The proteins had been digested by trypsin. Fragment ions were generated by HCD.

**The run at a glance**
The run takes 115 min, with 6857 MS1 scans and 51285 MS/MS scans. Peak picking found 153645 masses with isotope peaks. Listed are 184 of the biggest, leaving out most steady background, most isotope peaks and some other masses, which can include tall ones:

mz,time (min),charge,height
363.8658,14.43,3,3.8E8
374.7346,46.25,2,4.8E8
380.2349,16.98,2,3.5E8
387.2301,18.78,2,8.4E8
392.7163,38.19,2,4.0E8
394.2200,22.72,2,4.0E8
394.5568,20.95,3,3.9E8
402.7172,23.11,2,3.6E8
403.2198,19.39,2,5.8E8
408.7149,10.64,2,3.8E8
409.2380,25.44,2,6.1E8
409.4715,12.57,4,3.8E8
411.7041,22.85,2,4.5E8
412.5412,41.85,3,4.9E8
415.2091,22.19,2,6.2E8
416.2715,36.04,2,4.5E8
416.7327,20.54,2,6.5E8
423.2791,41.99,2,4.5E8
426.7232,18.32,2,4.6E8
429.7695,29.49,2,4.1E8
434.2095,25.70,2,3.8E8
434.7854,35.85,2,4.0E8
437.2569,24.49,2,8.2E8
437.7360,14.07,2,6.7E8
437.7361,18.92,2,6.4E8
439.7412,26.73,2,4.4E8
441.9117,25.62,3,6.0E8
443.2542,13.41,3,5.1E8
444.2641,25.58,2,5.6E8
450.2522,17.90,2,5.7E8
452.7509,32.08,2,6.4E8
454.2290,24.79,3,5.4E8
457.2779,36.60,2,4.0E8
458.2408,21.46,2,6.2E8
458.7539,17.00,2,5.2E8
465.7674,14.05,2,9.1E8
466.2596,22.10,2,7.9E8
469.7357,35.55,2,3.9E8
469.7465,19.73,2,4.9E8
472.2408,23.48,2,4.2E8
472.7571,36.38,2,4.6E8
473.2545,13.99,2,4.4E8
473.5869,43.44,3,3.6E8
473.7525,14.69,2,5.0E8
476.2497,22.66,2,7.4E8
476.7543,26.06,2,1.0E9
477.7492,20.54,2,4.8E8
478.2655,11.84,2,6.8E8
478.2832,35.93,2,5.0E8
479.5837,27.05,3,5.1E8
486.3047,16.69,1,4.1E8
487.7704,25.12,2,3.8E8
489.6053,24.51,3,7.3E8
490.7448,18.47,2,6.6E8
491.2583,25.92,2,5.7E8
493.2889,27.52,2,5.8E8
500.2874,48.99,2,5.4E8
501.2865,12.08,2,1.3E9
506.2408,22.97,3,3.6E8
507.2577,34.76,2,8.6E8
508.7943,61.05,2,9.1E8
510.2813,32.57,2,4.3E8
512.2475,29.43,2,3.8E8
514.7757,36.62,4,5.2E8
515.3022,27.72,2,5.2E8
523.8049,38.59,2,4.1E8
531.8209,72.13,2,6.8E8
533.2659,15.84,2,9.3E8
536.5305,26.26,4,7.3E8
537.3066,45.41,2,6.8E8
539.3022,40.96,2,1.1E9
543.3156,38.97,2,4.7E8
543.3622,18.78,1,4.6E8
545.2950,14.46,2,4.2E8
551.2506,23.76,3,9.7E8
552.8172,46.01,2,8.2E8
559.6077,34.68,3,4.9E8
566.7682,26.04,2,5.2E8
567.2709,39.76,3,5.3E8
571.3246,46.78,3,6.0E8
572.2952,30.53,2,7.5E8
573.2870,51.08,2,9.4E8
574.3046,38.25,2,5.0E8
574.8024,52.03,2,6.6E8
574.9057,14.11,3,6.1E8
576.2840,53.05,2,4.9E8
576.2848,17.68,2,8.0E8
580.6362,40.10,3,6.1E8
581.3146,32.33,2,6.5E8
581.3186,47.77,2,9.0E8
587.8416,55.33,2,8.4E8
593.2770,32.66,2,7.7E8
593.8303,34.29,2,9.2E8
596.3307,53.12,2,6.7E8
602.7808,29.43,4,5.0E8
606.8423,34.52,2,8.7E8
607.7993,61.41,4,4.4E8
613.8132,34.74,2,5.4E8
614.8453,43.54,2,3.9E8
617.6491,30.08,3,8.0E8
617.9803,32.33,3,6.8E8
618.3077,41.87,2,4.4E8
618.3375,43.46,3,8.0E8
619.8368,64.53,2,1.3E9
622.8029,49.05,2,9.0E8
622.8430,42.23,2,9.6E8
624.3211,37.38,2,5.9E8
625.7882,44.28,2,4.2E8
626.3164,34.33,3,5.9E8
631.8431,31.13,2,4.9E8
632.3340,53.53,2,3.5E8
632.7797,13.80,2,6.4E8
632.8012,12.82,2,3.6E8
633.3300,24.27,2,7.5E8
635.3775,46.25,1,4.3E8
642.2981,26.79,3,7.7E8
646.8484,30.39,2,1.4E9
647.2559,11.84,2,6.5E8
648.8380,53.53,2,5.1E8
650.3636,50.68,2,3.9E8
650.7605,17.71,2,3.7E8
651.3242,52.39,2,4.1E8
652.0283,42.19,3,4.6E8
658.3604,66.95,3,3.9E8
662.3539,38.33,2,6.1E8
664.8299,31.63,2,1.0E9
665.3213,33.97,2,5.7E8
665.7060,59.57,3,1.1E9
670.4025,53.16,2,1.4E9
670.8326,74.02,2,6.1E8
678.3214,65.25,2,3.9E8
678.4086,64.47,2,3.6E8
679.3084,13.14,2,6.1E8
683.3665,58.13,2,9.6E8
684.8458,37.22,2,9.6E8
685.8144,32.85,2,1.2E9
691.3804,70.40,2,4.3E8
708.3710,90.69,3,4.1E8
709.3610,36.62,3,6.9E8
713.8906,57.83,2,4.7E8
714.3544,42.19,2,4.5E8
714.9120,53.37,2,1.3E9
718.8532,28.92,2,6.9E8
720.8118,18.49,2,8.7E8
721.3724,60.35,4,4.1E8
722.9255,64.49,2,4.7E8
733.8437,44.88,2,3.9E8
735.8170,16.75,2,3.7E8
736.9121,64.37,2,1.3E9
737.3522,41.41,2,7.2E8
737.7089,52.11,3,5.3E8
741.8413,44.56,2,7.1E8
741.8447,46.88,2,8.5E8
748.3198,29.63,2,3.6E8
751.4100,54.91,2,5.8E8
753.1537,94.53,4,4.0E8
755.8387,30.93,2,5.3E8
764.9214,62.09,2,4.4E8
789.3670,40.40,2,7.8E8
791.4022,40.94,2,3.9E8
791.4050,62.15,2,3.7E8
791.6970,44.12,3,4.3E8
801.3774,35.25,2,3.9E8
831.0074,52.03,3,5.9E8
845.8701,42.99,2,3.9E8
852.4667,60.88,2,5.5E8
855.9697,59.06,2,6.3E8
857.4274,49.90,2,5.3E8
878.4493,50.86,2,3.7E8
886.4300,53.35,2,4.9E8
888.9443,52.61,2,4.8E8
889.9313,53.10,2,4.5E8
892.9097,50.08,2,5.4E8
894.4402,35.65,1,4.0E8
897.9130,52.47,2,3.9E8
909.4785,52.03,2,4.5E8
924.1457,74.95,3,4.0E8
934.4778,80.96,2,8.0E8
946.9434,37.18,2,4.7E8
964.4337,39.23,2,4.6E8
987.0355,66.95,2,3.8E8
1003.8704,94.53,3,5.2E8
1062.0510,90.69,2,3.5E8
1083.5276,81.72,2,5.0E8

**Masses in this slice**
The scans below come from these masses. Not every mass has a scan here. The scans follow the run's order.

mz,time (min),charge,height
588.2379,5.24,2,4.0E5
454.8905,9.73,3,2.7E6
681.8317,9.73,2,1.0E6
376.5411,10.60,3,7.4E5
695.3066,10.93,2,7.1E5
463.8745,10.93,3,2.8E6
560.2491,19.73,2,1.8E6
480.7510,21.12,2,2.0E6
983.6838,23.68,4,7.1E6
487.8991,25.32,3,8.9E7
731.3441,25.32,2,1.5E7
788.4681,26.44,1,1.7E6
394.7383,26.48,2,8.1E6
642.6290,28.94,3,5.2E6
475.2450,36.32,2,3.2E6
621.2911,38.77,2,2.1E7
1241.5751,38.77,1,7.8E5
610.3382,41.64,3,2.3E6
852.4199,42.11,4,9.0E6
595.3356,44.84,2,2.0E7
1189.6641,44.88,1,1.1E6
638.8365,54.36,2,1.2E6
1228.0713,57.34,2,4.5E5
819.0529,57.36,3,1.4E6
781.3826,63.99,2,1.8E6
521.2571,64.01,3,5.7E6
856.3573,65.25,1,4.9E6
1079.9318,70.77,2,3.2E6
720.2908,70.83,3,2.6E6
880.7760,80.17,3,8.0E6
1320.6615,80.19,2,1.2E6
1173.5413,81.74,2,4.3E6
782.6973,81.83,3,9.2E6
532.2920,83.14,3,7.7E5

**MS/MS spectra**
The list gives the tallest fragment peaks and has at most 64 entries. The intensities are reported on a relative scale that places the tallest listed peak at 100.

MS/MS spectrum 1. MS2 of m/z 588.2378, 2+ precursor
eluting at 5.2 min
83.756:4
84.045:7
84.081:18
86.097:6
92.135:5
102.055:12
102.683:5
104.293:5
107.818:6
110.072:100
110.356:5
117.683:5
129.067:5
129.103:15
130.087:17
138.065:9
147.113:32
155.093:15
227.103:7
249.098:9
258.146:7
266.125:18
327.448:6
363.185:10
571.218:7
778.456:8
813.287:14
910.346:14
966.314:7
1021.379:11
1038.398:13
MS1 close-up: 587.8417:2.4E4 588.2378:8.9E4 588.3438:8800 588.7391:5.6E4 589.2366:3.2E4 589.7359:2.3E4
Potential peptides:
#1 HQEC[Carbamidomethyl]EESEK - 0.99
Assigned peaks: 147.113 y1+; 363.185 y3+; 910.346 y7+; 1038.398 y8+; 266.125 b2+; 813.287 b6+; 129.103 y1-H2O+; 130.087 y1-NH3+; 258.146 y2-H2O+; 1021.379 y8-NH3+; 249.098 b2-NH3+; 84.045 E-H2O immonium; 84.081 K-NH3 immonium; 102.055 E immonium; 110.072 H immonium

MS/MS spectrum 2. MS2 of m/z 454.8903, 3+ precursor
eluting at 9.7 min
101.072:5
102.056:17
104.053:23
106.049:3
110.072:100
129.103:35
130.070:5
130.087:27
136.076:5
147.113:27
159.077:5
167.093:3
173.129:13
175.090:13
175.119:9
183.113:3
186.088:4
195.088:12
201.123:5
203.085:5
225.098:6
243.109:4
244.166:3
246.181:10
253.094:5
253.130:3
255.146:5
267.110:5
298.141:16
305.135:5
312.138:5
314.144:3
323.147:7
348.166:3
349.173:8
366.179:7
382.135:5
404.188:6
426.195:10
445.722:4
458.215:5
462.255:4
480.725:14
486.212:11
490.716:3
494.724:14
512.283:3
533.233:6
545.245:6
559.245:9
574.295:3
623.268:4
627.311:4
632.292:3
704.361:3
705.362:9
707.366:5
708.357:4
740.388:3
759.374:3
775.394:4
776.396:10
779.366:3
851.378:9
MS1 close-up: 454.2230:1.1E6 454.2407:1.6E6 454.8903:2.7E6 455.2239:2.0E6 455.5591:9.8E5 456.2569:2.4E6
Potential peptides:
#1 HGQYHLDHEVK - 0.99
Assigned peaks: 147.113 y1+; 246.181 y2+; 512.283 y4+; 627.311 y5+; 740.388 y6+; 195.088 b2+; 323.147 b3+; 486.212 b4+; 623.268 b5+; 312.138 b5++; 851.378 b7+; 426.195 b7++; 494.724 b8++; 559.245 b9++; 129.103 y1-H2O+; 130.087 y1-NH3+; 305.135 b3-H2O+; 167.093 a2+; 458.215 a4+; 186.088 GQ internal; 225.098 DH-CO internal; 253.094 DH internal; 267.110 HE internal; 366.179 HLD internal; 382.135 DHE internal; 101.072 Q immonium; 102.056 E immonium; 110.072 H immonium; 136.076 Y immonium
Likely interfering peptide: MANQISDK, 2+, precursor 453.72. Ions: 203.085 b2+; 349.173 y3+; 462.255 y4+; 704.361 y6+; 775.394 y7+

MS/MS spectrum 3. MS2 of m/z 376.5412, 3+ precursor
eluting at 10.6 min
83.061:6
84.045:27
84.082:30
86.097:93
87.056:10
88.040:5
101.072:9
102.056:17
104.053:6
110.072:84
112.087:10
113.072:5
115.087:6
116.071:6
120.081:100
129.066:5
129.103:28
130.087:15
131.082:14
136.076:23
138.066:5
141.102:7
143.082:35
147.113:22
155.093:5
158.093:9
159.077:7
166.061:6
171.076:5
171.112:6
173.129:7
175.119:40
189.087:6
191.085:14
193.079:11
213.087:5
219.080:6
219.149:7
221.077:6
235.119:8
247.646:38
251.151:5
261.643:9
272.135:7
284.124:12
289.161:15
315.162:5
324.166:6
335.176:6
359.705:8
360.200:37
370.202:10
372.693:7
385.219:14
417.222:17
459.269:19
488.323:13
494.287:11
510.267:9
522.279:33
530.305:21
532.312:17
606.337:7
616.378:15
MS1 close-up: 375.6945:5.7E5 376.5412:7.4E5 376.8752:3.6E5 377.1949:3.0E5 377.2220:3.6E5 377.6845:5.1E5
Potential peptides:
#1 IRDHFVANR - 0.99
Assigned peaks: 175.119 y1+; 289.161 y2+; 360.200 y3+; 459.269 y4+; 606.337 y5+; 385.219 b3+; 522.279 b4+; 261.643 b4++; 335.176 b5++; 158.093 y1-NH3+; 272.135 y2-NH3+; 494.287 a4+; 171.112 VA internal; 86.097 L/I immonium; 87.056 N immonium; 88.040 D immonium; 110.072 H immonium; 112.087 R-NH3 immonium; 120.081 F immonium

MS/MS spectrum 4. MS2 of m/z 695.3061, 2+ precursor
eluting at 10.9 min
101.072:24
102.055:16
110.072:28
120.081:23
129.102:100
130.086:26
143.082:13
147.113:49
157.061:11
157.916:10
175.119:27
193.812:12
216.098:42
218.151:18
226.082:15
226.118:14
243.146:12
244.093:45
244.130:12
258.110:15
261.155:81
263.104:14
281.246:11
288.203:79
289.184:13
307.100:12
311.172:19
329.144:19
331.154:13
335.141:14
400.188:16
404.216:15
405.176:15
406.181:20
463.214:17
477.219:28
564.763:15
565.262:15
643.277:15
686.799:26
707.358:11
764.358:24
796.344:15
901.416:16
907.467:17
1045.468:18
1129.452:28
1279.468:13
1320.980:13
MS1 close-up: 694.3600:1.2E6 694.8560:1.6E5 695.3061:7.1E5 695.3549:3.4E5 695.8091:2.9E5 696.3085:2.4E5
Potential peptides:
#1 NETGSHGLMSDNK - 0.99
Assigned peaks: 147.113 y1+; 261.155 y2+; 463.214 y4+; 764.358 y7+; 901.416 y8+; 1045.468 y10+; 244.093 b2+; 796.344 b8+; 1129.452 b11+; 129.102 y1-H2O+; 130.086 y1-NH3+; 243.146 y2-H2O+; 244.130 y2-NH3+; 564.763 y11-H2O++; 226.082 b2-H2O+; 216.098 a2+; 686.799 parent-NH3++; 102.055 E immonium; 110.072 H immonium; 565.262 y11-H2O++ isotope

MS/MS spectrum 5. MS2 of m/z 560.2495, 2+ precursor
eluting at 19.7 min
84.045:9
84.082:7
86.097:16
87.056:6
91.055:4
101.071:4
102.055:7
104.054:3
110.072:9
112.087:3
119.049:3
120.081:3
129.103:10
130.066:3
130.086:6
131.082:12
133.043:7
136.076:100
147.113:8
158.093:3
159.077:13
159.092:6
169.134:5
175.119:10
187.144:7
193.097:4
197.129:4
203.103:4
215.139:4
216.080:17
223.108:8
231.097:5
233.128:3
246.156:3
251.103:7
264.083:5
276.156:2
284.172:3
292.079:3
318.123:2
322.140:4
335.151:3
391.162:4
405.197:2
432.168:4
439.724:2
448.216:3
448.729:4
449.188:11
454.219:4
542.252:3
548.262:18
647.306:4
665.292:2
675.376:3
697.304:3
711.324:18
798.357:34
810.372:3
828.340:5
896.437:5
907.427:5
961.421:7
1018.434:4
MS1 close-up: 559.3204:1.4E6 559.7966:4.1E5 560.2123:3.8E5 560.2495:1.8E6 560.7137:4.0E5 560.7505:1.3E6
Potential peptides:
#1 TGYSYVNC[Carbamidomethyl]R - 0.99
Assigned peaks: 175.119 y1+; 335.151 y2+; 548.262 y4+; 711.324 y5+; 798.357 y6+; 961.421 y7+; 1018.434 y8+; 159.077 b2+; 322.140 b3+; 158.093 y1-NH3+; 318.123 y2-NH3+; 432.168 y3-NH3+; 391.162 b4-H2O+; 131.082 a2+; 223.108 YS-CO internal; 251.103 YS internal; 87.056 N immonium; 112.087 R-NH3 immonium; 133.043 C(cam) immonium; 136.076 Y immonium

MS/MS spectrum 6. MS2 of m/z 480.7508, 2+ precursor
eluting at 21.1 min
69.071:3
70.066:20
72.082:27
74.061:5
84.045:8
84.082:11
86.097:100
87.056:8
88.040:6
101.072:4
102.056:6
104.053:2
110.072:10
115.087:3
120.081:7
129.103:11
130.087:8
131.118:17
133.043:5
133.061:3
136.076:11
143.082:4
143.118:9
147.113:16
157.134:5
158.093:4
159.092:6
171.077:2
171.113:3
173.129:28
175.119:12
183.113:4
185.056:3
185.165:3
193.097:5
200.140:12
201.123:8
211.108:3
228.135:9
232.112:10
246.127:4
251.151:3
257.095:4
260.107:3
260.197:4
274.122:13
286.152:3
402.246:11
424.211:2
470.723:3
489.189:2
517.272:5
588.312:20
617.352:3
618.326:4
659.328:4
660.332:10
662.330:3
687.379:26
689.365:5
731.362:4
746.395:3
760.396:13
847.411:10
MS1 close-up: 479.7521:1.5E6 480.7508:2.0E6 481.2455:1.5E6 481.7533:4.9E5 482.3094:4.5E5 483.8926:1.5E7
Potential peptides:
#1 IC[Carbamidomethyl]VADVQR - 0.99
Assigned peaks: 175.119 y1+; 402.246 y3+; 517.272 y4+; 588.312 y5+; 687.379 y6+; 847.411 y7+; 424.211 y7++; 274.122 b2+; 158.093 y1-NH3+; 286.152 y2-NH3+; 246.127 a2+; 143.118 VA-CO internal; 171.113 VA internal; 200.140 VQ-CO internal; 228.135 VQ internal; 232.112 C[Carbamidomethyl]V-CO internal; 260.107 C[Carbamidomethyl]V internal; 72.082 V immonium; 84.045 Q-NH3 immonium; 86.097 L/I immonium; 88.040 D immonium; 101.072 Q immonium; 133.043 C(cam) immonium

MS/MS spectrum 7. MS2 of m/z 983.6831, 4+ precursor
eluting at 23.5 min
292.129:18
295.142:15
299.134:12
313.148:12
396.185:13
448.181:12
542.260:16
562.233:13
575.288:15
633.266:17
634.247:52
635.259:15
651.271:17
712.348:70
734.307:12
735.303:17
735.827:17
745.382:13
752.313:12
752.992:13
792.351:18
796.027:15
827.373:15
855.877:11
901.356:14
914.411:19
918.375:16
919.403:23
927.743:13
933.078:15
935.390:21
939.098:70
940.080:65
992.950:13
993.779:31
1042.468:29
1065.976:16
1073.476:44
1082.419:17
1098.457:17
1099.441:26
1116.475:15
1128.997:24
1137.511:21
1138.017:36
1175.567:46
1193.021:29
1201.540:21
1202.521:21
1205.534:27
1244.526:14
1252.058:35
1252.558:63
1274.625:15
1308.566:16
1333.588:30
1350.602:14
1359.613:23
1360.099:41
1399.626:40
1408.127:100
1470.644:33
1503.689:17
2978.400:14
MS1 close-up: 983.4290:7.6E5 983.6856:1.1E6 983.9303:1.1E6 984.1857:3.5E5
Potential peptides:
#1 QYSSNATSNYPSQTQQYQQQQHQYQSDHSNAQR selected as M+1 - 0.98
Assigned peaks: 575.288 y5+; 712.348 y6+; 827.373 y7+; 914.411 y8+; 1042.468 y9+; 1205.534 y10+; 1333.588 y11+; 1470.644 y12+; 735.827 y12++; 1073.476 y17++; 1137.511 y18++; 1201.540 y19++; 1252.058 y20++; 1359.613 y22++; 1408.127 y23++; 939.098 y23+++; 292.129 b2+; 651.271 b6+; 752.313 b7+; 1116.475 b10+; 919.403 y15-NH3++; 1128.997 y18-NH3++; 1193.021 y19-NH3++; 1350.602 y22-H2O++; 1399.626 y23-NH3++; 448.181 b4-H2O+; 562.233 b5-H2O+; 633.266 b6-H2O+; 634.247 b6-NH3+; 734.307 b7-H2O+; 735.303 b7-NH3+; 935.390 b9-H2O+; 1098.457 b10-H2O+; 1099.441 b10-NH3+; 295.142 PSQ-H2O internal; 313.148 PSQ internal; 542.260 PSQTQ internal; 1138.017 y18++ isotope; 1252.558 y20++ isotope

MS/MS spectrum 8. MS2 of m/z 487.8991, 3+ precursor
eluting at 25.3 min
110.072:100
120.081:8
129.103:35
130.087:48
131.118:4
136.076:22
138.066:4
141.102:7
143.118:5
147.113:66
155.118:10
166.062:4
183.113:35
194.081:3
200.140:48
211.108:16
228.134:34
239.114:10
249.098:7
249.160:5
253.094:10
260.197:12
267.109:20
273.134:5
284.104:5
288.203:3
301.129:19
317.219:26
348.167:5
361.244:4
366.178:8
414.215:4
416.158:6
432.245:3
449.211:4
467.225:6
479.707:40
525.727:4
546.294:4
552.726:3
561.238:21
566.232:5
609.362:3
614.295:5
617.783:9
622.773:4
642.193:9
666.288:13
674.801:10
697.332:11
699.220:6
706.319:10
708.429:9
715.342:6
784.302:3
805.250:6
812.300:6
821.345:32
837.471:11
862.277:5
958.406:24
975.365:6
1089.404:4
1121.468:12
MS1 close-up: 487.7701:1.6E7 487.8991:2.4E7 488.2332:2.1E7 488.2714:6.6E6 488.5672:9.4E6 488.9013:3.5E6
Potential peptides:
#1 LNIYHDC[Carbamidomethyl]NDGIK - 0.99
Assigned peaks: 147.113 y1+; 260.197 y2+; 317.219 y3+; 432.245 y4+; 546.294 y5+; 706.319 y6+; 821.345 y7+; 958.406 y8+; 479.707 y8++; 1121.468 y9+; 561.238 y9++; 617.783 y10++; 674.801 y11++; 228.134 b2+; 129.103 y1-H2O+; 130.087 y1-NH3+; 552.726 y9-NH3++; 666.288 y11-NH3++; 211.108 b2-NH3+; 200.140 a2+; 253.094 HD internal; 273.134 YH-CO internal; 301.129 YH internal; 414.215 IYH internal; 416.158 YHD internal; 110.072 H immonium; 136.076 Y immonium

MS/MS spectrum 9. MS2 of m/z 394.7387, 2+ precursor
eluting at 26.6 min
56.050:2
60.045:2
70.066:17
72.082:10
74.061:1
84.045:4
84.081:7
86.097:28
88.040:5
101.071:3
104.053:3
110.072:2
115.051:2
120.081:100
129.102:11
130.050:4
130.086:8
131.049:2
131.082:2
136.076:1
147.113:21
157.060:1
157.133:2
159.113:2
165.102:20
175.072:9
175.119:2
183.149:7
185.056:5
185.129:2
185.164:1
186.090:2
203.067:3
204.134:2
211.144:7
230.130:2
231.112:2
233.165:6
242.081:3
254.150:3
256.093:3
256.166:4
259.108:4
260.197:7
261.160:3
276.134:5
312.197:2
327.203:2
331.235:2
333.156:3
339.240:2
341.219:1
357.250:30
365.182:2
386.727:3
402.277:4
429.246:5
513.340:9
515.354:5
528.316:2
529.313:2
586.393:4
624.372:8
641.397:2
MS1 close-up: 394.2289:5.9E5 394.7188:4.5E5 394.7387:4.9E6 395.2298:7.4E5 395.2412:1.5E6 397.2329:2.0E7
Potential peptides:
#1 FQGVPLK - 0.99
Assigned peaks: 147.113 y1+; 260.197 y2+; 357.250 y3+; 513.340 y5+; 641.397 y6+; 276.134 b2+; 333.156 b3+; 129.102 y1-H2O+; 130.086 y1-NH3+; 339.240 y3-H2O+; 624.372 y6-NH3+; 259.108 b2-NH3+; 183.149 PL-CO internal; 211.144 PL internal; 254.150 GVP internal; 70.066 P immonium; 72.082 V immonium; 84.045 Q-NH3 immonium; 84.081 K-NH3 immonium; 86.097 L/I immonium; 101.071 Q immonium; 120.081 F immonium

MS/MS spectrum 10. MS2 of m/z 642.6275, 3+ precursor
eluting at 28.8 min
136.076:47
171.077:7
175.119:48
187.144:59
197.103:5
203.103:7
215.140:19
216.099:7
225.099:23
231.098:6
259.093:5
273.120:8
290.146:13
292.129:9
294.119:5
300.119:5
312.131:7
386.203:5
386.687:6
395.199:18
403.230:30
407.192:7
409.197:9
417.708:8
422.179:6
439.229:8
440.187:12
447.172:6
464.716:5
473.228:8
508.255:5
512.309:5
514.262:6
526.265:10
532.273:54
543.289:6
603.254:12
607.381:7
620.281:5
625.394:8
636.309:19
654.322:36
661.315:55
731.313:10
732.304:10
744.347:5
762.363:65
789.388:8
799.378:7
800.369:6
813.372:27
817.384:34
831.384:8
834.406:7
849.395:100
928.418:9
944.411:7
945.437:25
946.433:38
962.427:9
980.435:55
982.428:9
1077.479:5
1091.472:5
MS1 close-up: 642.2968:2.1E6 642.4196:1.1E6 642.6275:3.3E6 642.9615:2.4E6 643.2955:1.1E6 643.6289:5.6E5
Potential peptides:
#1 TISHSQYQMSTEEIDR selected as M+1 - 0.85
Assigned peaks: 175.119 y1+; 290.146 y2+; 403.230 y3+; 532.273 y4+; 661.315 y5+; 762.363 y6+; 849.395 y7+; 980.435 y8+; 215.140 b2+; 439.229 b4+; 526.265 b5+; 654.322 b6+; 817.384 b7+; 409.197 b7++; 945.437 b8+; 473.228 b8++; 273.120 y2-NH3+; 386.203 y3-NH3+; 514.262 y4-H2O+; 744.347 y6-H2O+; 831.384 y7-H2O+; 962.427 y8-H2O+; 1091.472 y9-NH3+; 508.255 b5-H2O+; 636.309 b6-H2O+; 799.378 b7-H2O+; 928.418 b8-NH3+; 464.716 b8-NH3++; 187.144 a2+; 789.388 a7+; 197.103 SH-CO internal; 203.103 TE-CO internal; 216.099 SQ internal; 225.099 SH internal; 231.098 TE internal; 259.093 EE internal; 292.129 QY internal; 294.119 SHS-H2O internal; 312.131 SHS internal; 440.187 SHSQ internal; 447.172 STEE internal; 136.076 Y immonium; 946.433 b8+ isotope

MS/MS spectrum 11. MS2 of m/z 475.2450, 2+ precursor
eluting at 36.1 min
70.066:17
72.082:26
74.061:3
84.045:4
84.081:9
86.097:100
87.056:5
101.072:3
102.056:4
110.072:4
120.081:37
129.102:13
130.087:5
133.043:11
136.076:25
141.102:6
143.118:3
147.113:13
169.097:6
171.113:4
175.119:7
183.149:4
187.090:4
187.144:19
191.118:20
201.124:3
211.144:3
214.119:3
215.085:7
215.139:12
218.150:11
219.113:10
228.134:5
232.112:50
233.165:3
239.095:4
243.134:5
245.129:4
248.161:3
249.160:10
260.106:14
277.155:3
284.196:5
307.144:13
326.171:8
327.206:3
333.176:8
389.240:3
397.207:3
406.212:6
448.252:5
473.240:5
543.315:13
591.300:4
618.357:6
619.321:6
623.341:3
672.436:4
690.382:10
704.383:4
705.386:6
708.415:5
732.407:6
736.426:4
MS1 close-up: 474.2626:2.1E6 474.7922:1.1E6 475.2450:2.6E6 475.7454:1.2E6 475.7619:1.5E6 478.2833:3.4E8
Potential peptides:
#1 C[Carbamidomethyl]VFPIDAK - 0.99
Assigned peaks: 147.113 y1+; 218.150 y2+; 333.176 y3+; 543.315 y5+; 690.382 y6+; 260.106 b2+; 129.102 y1-H2O+; 130.087 y1-NH3+; 201.124 y2-NH3+; 133.043 a1+; 232.112 a2+; 183.149 PI-CO internal; 211.144 PI internal; 245.129 FP internal; 326.171 PID internal; 397.207 PIDA internal; 473.240 FPID internal; 70.066 P immonium; 72.082 V immonium; 84.081 K-NH3 immonium; 86.097 L/I immonium; 120.081 F immonium

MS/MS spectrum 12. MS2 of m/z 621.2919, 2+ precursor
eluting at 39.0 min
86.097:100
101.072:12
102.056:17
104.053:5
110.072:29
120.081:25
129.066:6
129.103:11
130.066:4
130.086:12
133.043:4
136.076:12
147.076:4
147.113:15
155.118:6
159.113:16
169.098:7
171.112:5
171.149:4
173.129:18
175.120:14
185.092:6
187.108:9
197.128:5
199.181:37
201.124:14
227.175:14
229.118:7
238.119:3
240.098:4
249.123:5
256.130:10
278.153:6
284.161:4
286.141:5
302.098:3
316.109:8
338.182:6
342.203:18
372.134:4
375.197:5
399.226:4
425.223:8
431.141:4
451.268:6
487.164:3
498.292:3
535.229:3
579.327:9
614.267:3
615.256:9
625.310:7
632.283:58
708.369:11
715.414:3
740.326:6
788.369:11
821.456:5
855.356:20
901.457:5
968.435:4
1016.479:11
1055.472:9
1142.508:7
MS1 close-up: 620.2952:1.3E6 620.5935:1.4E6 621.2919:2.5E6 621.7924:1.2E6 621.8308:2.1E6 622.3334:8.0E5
Potential peptides:
#1 VSSIDDAEFMK - 0.99
Assigned peaks: 147.113 y1+; 278.153 y2+; 425.223 y3+; 625.310 y5+; 740.326 y6+; 855.356 y7+; 968.435 y8+; 1055.472 y9+; 1142.508 y10+; 187.108 b2+; 129.103 y1-H2O+; 130.086 y1-NH3+; 169.098 b2-H2O+; 256.130 b3-H2O+; 159.113 a2+; 302.098 DDA internal; 431.141 DDAE internal; 86.097 L/I immonium; 102.056 E immonium; 104.053 M immonium; 120.081 F immonium
Likely interfering peptide: LIDIGVPC[Carbamidomethyl]NNK, 2+, precursor 621.83. Ions: 227.175 b2+; 342.203 b3+; 375.197 y3+; 535.229 y4+; 632.283 y5+; 788.369 y7+; 901.457 y8+; 1016.479 y9+

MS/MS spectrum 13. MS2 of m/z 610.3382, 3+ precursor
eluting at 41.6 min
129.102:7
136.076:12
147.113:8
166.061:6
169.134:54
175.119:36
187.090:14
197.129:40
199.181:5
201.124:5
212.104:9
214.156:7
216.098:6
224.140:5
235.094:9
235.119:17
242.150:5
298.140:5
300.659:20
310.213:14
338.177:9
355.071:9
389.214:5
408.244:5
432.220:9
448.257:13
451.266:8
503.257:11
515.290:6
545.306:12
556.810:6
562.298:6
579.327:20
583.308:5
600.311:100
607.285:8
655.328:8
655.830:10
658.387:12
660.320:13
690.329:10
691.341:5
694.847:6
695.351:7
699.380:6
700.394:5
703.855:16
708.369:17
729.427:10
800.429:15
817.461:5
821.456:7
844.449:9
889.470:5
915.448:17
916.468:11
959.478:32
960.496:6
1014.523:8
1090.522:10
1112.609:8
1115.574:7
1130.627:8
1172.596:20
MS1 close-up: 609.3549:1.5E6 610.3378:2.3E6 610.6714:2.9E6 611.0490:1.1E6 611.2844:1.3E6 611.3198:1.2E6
Potential peptides:
#1 PVLLPHGTVDTVPNVDR - 0.99
Assigned peaks: 175.119 y1+; 389.214 y3+; 503.257 y4+; 600.311 y5+; 300.659 y5++; 699.380 y6+; 800.429 y7+; 915.448 y8+; 1014.523 y9+; 1115.574 y10+; 1172.596 y11+; 655.328 y12++; 703.855 y13++; 197.129 b2+; 310.213 b3+; 408.244 b8++; 515.290 b10++; 1130.627 b11+; 694.847 y13-H2O++; 695.351 y13-NH3++; 1112.609 b11-H2O+; 556.810 b11-H2O++; 169.134 a2+; 201.124 TV internal; 212.104 PN internal; 235.119 PH internal; 607.285 PHGTVD internal; 655.830 y12++ isotope

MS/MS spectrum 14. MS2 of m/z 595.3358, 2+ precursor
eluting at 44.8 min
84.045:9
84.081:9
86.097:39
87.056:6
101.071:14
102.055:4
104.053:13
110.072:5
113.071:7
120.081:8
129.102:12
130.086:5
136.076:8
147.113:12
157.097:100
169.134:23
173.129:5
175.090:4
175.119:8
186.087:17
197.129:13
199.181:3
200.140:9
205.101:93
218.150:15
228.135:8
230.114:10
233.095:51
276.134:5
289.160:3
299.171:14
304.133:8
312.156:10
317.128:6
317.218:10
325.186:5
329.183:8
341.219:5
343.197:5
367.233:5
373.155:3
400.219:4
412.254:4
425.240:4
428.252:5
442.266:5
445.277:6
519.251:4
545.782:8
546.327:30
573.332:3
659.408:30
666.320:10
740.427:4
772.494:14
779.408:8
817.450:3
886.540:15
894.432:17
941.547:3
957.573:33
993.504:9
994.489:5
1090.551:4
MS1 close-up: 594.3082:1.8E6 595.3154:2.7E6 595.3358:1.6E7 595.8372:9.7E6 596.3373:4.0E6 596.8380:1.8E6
Potential peptides:
#1 TMANLITQVAK - 0.99
Assigned peaks: 147.113 y1+; 218.150 y2+; 317.218 y3+; 445.277 y4+; 546.327 y5+; 659.408 y6+; 772.494 y7+; 886.540 y8+; 957.573 y9+; 233.095 b2+; 304.133 b3+; 129.102 y1-H2O+; 130.086 y1-NH3+; 200.140 y2-H2O+; 428.252 y4-NH3+; 205.101 a2+; 276.134 a3+; 186.087 AN internal; 228.135 NL internal; 230.114 TQ internal; 299.171 ANL internal; 317.128 MAN internal; 325.186 ITQ-H2O internal; 329.183 TQV internal; 341.219 NLI internal; 343.197 ITQ internal; 400.219 TQVA internal; 412.254 ANLI internal; 442.266 NLIT internal; 84.045 Q-NH3 immonium; 84.081 K-NH3 immonium; 86.097 L/I immonium; 87.056 N immonium; 101.071 Q immonium; 104.053 M immonium
Likely interfering peptide: VPVDLFTENR, 2+, precursor 595.32. Ions: 175.119 y1+; 197.129 b2+; 289.160 y2+; 519.251 y4+; 666.320 y5+; 779.408 y6+; 894.432 y7+; 993.504 y8+; 1090.551 y9+

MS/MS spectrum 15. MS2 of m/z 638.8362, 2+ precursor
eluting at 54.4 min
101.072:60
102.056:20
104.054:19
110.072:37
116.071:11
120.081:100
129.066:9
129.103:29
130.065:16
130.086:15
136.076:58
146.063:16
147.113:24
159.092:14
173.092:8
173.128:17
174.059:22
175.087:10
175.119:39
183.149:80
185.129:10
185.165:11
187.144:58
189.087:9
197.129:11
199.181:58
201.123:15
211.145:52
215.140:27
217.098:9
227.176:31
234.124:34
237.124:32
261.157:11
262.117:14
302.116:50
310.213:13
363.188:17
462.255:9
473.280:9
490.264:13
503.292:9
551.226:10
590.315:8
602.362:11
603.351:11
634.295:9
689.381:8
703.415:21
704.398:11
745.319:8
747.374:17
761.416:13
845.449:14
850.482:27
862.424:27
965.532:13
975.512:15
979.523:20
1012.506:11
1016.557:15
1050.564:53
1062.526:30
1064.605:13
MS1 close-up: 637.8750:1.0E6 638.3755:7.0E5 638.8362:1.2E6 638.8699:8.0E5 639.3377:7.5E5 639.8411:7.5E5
Potential peptides:
#1 TLSLDIEC[Carbamidomethyl]IGR - 0.85
Assigned peaks: 175.119 y1+; 634.295 y5+; 747.374 y6+; 862.424 y7+; 975.512 y8+; 1062.526 y9+; 215.140 b2+; 197.129 b2-H2O+; 187.144 a2+; 102.056 E immonium

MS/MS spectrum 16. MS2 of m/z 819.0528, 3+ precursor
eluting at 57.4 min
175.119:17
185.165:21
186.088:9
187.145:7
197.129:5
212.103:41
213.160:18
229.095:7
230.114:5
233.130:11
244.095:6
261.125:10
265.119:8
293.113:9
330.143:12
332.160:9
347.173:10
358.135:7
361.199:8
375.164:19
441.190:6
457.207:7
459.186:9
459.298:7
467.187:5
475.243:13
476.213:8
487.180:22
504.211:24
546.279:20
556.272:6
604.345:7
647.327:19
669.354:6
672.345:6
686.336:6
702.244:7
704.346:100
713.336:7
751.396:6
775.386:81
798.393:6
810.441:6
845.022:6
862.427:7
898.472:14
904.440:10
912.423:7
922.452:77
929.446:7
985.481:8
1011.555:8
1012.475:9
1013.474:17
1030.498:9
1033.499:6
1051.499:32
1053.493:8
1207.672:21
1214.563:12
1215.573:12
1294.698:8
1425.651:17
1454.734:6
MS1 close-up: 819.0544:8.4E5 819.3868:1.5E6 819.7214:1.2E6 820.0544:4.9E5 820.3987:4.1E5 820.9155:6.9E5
Potential peptides:
#1 IVVNNEEMTPNYEFAGTANWR - 0.99
Assigned peaks: 175.119 y1+; 361.199 y2+; 475.243 y3+; 546.279 y4+; 647.327 y5+; 704.346 y6+; 775.386 y7+; 922.452 y8+; 1051.499 y9+; 1214.563 y10+; 1425.651 y12+; 713.336 y12++; 213.160 b2+; 669.354 b6+; 798.393 b7+; 929.446 b8+; 1030.498 b9+; 686.336 y6-H2O+; 904.440 y8-H2O+; 1033.499 y9-H2O+; 912.423 b8-NH3+; 1012.475 b9-H2O+; 1013.474 b9-NH3+; 185.165 a2+; 186.088 AN internal; 212.103 PN internal; 229.095 NN internal; 230.114 AGT internal; 244.095 NE internal; 265.119 YE-CO internal; 293.113 YE internal; 358.135 NNE internal; 375.164 PNY internal; 457.207 VNNE internal; 476.213 TPNY internal; 487.180 NNEE internal; 504.211 PNYE internal; 1215.573 y10+ isotope

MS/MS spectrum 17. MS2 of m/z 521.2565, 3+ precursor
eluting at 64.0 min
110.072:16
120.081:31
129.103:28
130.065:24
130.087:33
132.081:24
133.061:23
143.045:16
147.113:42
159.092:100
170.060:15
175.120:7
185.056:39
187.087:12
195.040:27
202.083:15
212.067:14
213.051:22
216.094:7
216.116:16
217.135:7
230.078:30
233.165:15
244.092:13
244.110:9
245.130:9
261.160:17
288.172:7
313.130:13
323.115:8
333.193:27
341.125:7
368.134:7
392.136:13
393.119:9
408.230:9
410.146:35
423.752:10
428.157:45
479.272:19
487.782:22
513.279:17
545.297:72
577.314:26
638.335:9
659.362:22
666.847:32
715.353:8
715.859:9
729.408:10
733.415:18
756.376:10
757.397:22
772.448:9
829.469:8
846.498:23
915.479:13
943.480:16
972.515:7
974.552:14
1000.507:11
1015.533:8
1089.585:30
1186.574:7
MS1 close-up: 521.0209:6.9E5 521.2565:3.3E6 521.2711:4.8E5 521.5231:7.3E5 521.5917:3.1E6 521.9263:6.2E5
Potential peptides:
#1 DNGWDQLRPFWK - 0.99
Assigned peaks: 147.113 y1+; 333.193 y2+; 577.314 y4+; 733.415 y5+; 846.498 y6+; 423.752 y6++; 974.552 y7+; 487.782 y7++; 1089.585 y8+; 545.297 y8++; 638.335 y9++; 666.847 y10++; 230.078 b2+; 129.103 y1-H2O+; 130.087 y1-NH3+; 829.469 y6-NH3+; 479.272 y7-NH3++; 715.353 y11-NH3++; 212.067 b2-H2O+; 213.051 b2-NH3+; 202.083 a2+; 216.116 GW-CO internal; 217.135 PF-CO internal; 244.092 DQ internal; 244.110 GW internal; 245.130 PF internal; 513.279 DQLR internal; 120.081 F immonium; 159.092 W immonium; 715.859 y11-NH3++ isotope

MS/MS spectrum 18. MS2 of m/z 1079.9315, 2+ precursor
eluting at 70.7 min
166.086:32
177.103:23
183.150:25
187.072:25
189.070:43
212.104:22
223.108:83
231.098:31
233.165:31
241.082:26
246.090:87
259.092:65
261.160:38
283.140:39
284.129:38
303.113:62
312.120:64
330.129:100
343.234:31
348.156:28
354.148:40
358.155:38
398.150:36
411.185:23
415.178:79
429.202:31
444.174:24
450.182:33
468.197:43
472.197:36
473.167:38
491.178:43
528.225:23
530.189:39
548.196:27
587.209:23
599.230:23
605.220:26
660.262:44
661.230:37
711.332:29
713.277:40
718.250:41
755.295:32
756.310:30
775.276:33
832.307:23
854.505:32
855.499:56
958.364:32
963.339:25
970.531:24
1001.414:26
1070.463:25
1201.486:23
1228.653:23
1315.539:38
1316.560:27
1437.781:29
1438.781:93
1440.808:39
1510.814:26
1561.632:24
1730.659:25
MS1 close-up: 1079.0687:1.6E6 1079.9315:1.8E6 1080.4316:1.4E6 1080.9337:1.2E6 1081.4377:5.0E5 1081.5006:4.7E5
Potential peptides:
#1 EEAVGGPAGGMGGMGGMGGMGGMGF - 0.99
Assigned peaks: 166.086 y1+; 223.108 y2+; 354.148 y3+; 468.197 y5+; 599.230 y6+; 713.277 y8+; 958.364 y11+; 1730.659 y21+; 259.092 b2+; 330.129 b3+; 429.202 b4+; 711.332 b8+; 1070.463 b13+; 1201.486 b14+; 1315.539 b16+; 241.082 b2-H2O+; 312.120 b3-H2O+; 411.185 b4-H2O+; 231.098 a2+; 212.104 GGP internal; 246.090 GGM internal; 283.140 GGPA internal; 303.113 GGMG internal

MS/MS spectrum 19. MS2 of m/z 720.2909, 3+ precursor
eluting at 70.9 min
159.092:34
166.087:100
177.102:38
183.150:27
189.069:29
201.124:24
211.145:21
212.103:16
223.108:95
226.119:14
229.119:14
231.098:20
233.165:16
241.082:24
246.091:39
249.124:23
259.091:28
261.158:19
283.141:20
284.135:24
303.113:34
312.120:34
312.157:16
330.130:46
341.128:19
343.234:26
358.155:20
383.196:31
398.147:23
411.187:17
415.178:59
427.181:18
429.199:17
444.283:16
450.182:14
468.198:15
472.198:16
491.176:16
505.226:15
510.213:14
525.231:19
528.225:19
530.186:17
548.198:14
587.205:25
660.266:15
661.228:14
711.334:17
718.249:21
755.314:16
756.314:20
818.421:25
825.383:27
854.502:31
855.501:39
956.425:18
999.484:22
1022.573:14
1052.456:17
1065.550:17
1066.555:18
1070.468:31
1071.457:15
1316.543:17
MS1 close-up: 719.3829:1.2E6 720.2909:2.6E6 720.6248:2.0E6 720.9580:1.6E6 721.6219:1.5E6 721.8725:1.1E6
The same neutral mass as scan 18, in a different charge state and at about the same time. The peaks in common include that scan's b2+, b3+, b4+, b8+, b13+, y1+, y2+ and y5+.
Potential peptides:
#1 EEAVGGPAGGMGGMGGMGGMGGMGF - 0.90
Assigned peaks: 166.087 y1+; 223.108 y2+; 468.198 y5+; 259.091 b2+; 330.130 b3+; 429.199 b4+; 711.334 b8+; 825.383 b10+; 956.425 b11+; 1070.468 b13+; 241.082 b2-H2O+; 312.120 b3-H2O+; 411.187 b4-H2O+; 525.231 b6-H2O+; 1052.456 b13-H2O+; 231.098 a2+; 212.103 GGP internal; 226.119 GPA internal; 246.091 GGM internal; 283.141 GGPA internal; 303.113 GGMG internal

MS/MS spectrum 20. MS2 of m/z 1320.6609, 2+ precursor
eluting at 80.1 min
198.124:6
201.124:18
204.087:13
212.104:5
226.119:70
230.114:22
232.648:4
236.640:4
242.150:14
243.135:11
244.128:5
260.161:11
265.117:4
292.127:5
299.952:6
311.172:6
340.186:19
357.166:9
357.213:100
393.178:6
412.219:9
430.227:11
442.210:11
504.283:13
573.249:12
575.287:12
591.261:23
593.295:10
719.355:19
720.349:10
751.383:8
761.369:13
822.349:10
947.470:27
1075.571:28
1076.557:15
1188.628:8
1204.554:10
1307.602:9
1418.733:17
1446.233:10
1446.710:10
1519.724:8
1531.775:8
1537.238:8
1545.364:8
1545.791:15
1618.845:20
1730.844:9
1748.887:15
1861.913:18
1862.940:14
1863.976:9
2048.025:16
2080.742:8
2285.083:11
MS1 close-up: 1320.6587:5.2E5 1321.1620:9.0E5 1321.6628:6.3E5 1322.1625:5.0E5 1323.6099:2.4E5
Potential peptides:
#1 TVTQYWNESLTELKPQMSFPQL - 0.99
Assigned peaks: 260.161 y2+; 357.213 y3+; 504.283 y4+; 947.470 y8+; 1075.571 y9+; 1188.628 y10+; 1418.733 y12+; 1618.845 y14+; 1861.913 y16+; 2048.025 y17+; 201.124 b2+; 430.227 b4+; 593.295 b5+; 242.150 y2-H2O+; 243.135 y2-NH3+; 340.186 y3-NH3+; 1730.844 y15-NH3+; 412.219 b4-H2O+; 575.287 b5-H2O+; 761.369 b6-H2O+; 1204.554 b10-H2O+; 198.124 PQ-CO internal; 212.104 TQ-H2O internal; 226.119 PQ internal; 230.114 TQ internal; 292.127 QY internal; 393.178 TQY internal; 591.261 PQMSF internal

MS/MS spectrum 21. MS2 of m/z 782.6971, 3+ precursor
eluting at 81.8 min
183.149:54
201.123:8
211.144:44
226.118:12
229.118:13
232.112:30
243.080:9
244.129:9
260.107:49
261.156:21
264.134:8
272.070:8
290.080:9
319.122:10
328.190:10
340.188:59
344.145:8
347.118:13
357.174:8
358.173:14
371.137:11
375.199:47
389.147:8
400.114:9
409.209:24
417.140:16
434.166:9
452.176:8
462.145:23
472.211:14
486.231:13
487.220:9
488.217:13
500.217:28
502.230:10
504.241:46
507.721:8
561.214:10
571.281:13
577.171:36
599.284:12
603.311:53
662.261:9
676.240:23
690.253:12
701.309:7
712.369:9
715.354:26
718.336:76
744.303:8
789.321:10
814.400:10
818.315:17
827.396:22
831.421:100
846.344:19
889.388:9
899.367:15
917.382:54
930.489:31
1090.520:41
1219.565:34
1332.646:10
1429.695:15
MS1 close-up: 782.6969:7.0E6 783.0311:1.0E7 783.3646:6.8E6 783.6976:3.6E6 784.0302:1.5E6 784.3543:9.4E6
Potential peptides:
#1 VC[Carbamidomethyl]WDDIGAPLEC[Carbamidomethyl]VLDVENNK - 0.99
Assigned peaks: 261.156 y2+; 375.199 y3+; 504.241 y4+; 603.311 y5+; 718.336 y6+; 831.421 y7+; 930.489 y8+; 1090.520 y9+; 1219.565 y10+; 1332.646 y11+; 1429.695 y12+; 715.354 y12++; 260.107 b2+; 561.214 b4+; 676.240 b5+; 789.321 b6+; 846.344 b7+; 917.382 b8+; 244.129 y2-NH3+; 358.173 y3-NH3+; 486.231 y4-H2O+; 487.220 y4-NH3+; 701.309 y6-NH3+; 814.400 y7-NH3+; 899.367 b8-H2O+; 232.112 a2+; 889.388 a8+; 183.149 PL-CO internal; 201.123 DI-CO internal; 211.144 PL internal; 226.118 GAP internal; 229.118 DI internal; 272.070 EC[Carbamidomethyl]-H2O internal; 290.080 EC[Carbamidomethyl] internal; 319.122 C[Carbamidomethyl]W-CO internal; 328.190 VLD internal; 340.188 PLE internal; 344.145 DDI internal; 347.118 C[Carbamidomethyl]W internal; 371.137 EC[Carbamidomethyl]V-H2O internal; 389.147 EC[Carbamidomethyl]V internal; 417.140 WDD internal; 462.145 C[Carbamidomethyl]WD internal; 488.217 C[Carbamidomethyl]VLD internal; 500.217 PLEC[Carbamidomethyl] internal; 502.230 LEC[Carbamidomethyl]V internal; 577.171 C[Carbamidomethyl]WDD internal; 599.284 PLEC[Carbamidomethyl]V internal; 712.369 PLEC[Carbamidomethyl]VL internal

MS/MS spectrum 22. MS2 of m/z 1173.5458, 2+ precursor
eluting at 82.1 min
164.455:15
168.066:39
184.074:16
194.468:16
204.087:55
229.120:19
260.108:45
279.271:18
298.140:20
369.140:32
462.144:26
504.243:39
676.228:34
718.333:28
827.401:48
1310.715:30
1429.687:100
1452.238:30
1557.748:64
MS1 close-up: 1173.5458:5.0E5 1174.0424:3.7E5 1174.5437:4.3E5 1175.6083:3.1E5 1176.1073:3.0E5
The same neutral mass as scan 21, in a different charge state and at about the same time. The peaks in common include scan 21's b2+, b5+, y4+, y6+ and y12+.
Potential peptides:
#1 VC[Carbamidomethyl]WDDIGAPLEC[Carbamidomethyl]VLDVENNK - 0.90
Assigned peaks: 504.243 y4+; 718.333 y6+; 1429.687 y12+; 1557.748 y14+; 260.108 b2+; 676.228 b5+; 827.401 y15-NH3++; 462.144 C[Carbamidomethyl]WD internal

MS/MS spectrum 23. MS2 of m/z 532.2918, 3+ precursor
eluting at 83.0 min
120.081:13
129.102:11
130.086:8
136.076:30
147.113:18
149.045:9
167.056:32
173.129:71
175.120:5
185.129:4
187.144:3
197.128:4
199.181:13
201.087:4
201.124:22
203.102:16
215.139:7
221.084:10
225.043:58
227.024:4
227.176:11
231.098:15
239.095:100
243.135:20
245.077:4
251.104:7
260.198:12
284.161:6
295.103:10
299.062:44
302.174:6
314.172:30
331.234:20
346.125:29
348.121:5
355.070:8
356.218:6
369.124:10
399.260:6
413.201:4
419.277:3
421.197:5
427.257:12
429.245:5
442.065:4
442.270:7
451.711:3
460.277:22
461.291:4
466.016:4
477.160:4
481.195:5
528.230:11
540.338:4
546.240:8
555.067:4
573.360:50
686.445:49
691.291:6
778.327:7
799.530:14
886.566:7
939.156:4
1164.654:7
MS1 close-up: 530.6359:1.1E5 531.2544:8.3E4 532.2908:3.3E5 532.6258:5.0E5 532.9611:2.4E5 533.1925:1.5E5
Potential peptides:
#1 SLTEDYSLILEALK - 0.99
Assigned peaks: 147.113 y1+; 260.198 y2+; 331.234 y3+; 460.277 y4+; 573.360 y5+; 686.445 y6+; 799.530 y7+; 886.566 y8+; 1164.654 y10+; 201.124 b2+; 302.174 b3+; 546.240 b5+; 129.102 y1-H2O+; 130.086 y1-NH3+; 442.270 y4-H2O+; 284.161 b3-H2O+; 413.201 b4-H2O+; 528.230 b5-H2O+; 691.291 b6-H2O+; 778.327 b7-H2O+; 173.129 a2+; 185.129 AL internal; 187.144 LT-CO internal; 197.128 LT-H2O internal; 199.181 LI-CO internal; 201.087 EA internal; 203.102 TE-CO internal; 215.139 LT internal; 227.176 LI internal; 231.098 TE internal; 243.135 LE internal; 245.077 ED internal; 251.104 YS internal; 314.172 LEA internal; 346.125 TED internal; 356.218 ILE internal; 427.257 ILEA internal; 136.076 Y immonium

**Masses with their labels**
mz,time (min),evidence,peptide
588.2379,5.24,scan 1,HQEC[Carbamidomethyl]EESEK
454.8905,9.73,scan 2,HGQYHLDHEVK
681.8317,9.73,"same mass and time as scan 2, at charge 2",HGQYHLDHEVK
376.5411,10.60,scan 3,IRDHFVANR
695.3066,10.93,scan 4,NETGSHGLMSDNK
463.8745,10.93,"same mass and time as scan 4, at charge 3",NETGSHGLMSDNK
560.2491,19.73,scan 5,TGYSYVNC[Carbamidomethyl]R
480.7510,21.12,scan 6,IC[Carbamidomethyl]VADVQR
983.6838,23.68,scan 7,QYSSNATSNYPSQTQQYQQQQHQYQSDHSNAQR selected as M+1
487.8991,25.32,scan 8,LNIYHDC[Carbamidomethyl]NDGIK
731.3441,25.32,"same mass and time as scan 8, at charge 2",LNIYHDC[Carbamidomethyl]NDGIK
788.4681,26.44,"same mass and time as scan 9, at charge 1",FQGVPLK
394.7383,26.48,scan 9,FQGVPLK
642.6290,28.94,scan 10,TISHSQYQMSTEEIDR selected as M+1
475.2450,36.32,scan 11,C[Carbamidomethyl]VFPIDAK
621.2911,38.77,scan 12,VSSIDDAEFMK
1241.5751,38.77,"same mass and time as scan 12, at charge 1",VSSIDDAEFMK
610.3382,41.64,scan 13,PVLLPHGTVDTVPNVDR
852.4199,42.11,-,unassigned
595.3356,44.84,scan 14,TMANLITQVAK
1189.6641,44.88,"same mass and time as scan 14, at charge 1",TMANLITQVAK
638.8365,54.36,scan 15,TLSLDIEC[Carbamidomethyl]IGR
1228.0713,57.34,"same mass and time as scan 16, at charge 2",IVVNNEEMTPNYEFAGTANWR
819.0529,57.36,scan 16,IVVNNEEMTPNYEFAGTANWR
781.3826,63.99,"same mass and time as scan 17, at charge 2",DNGWDQLRPFWK
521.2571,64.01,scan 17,DNGWDQLRPFWK
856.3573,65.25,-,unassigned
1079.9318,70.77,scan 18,EEAVGGPAGGMGGMGGMGGMGGMGF
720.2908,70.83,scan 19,EEAVGGPAGGMGGMGGMGGMGGMGF
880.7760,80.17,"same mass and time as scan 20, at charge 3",TVTQYWNESLTELKPQMSFPQL
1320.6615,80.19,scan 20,TVTQYWNESLTELKPQMSFPQL
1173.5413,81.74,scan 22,VC[Carbamidomethyl]WDDIGAPLEC[Carbamidomethyl]VLDVENNK
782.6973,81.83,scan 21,VC[Carbamidomethyl]WDDIGAPLEC[Carbamidomethyl]VLDVENNK
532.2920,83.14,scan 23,SLTEDYSLILEALK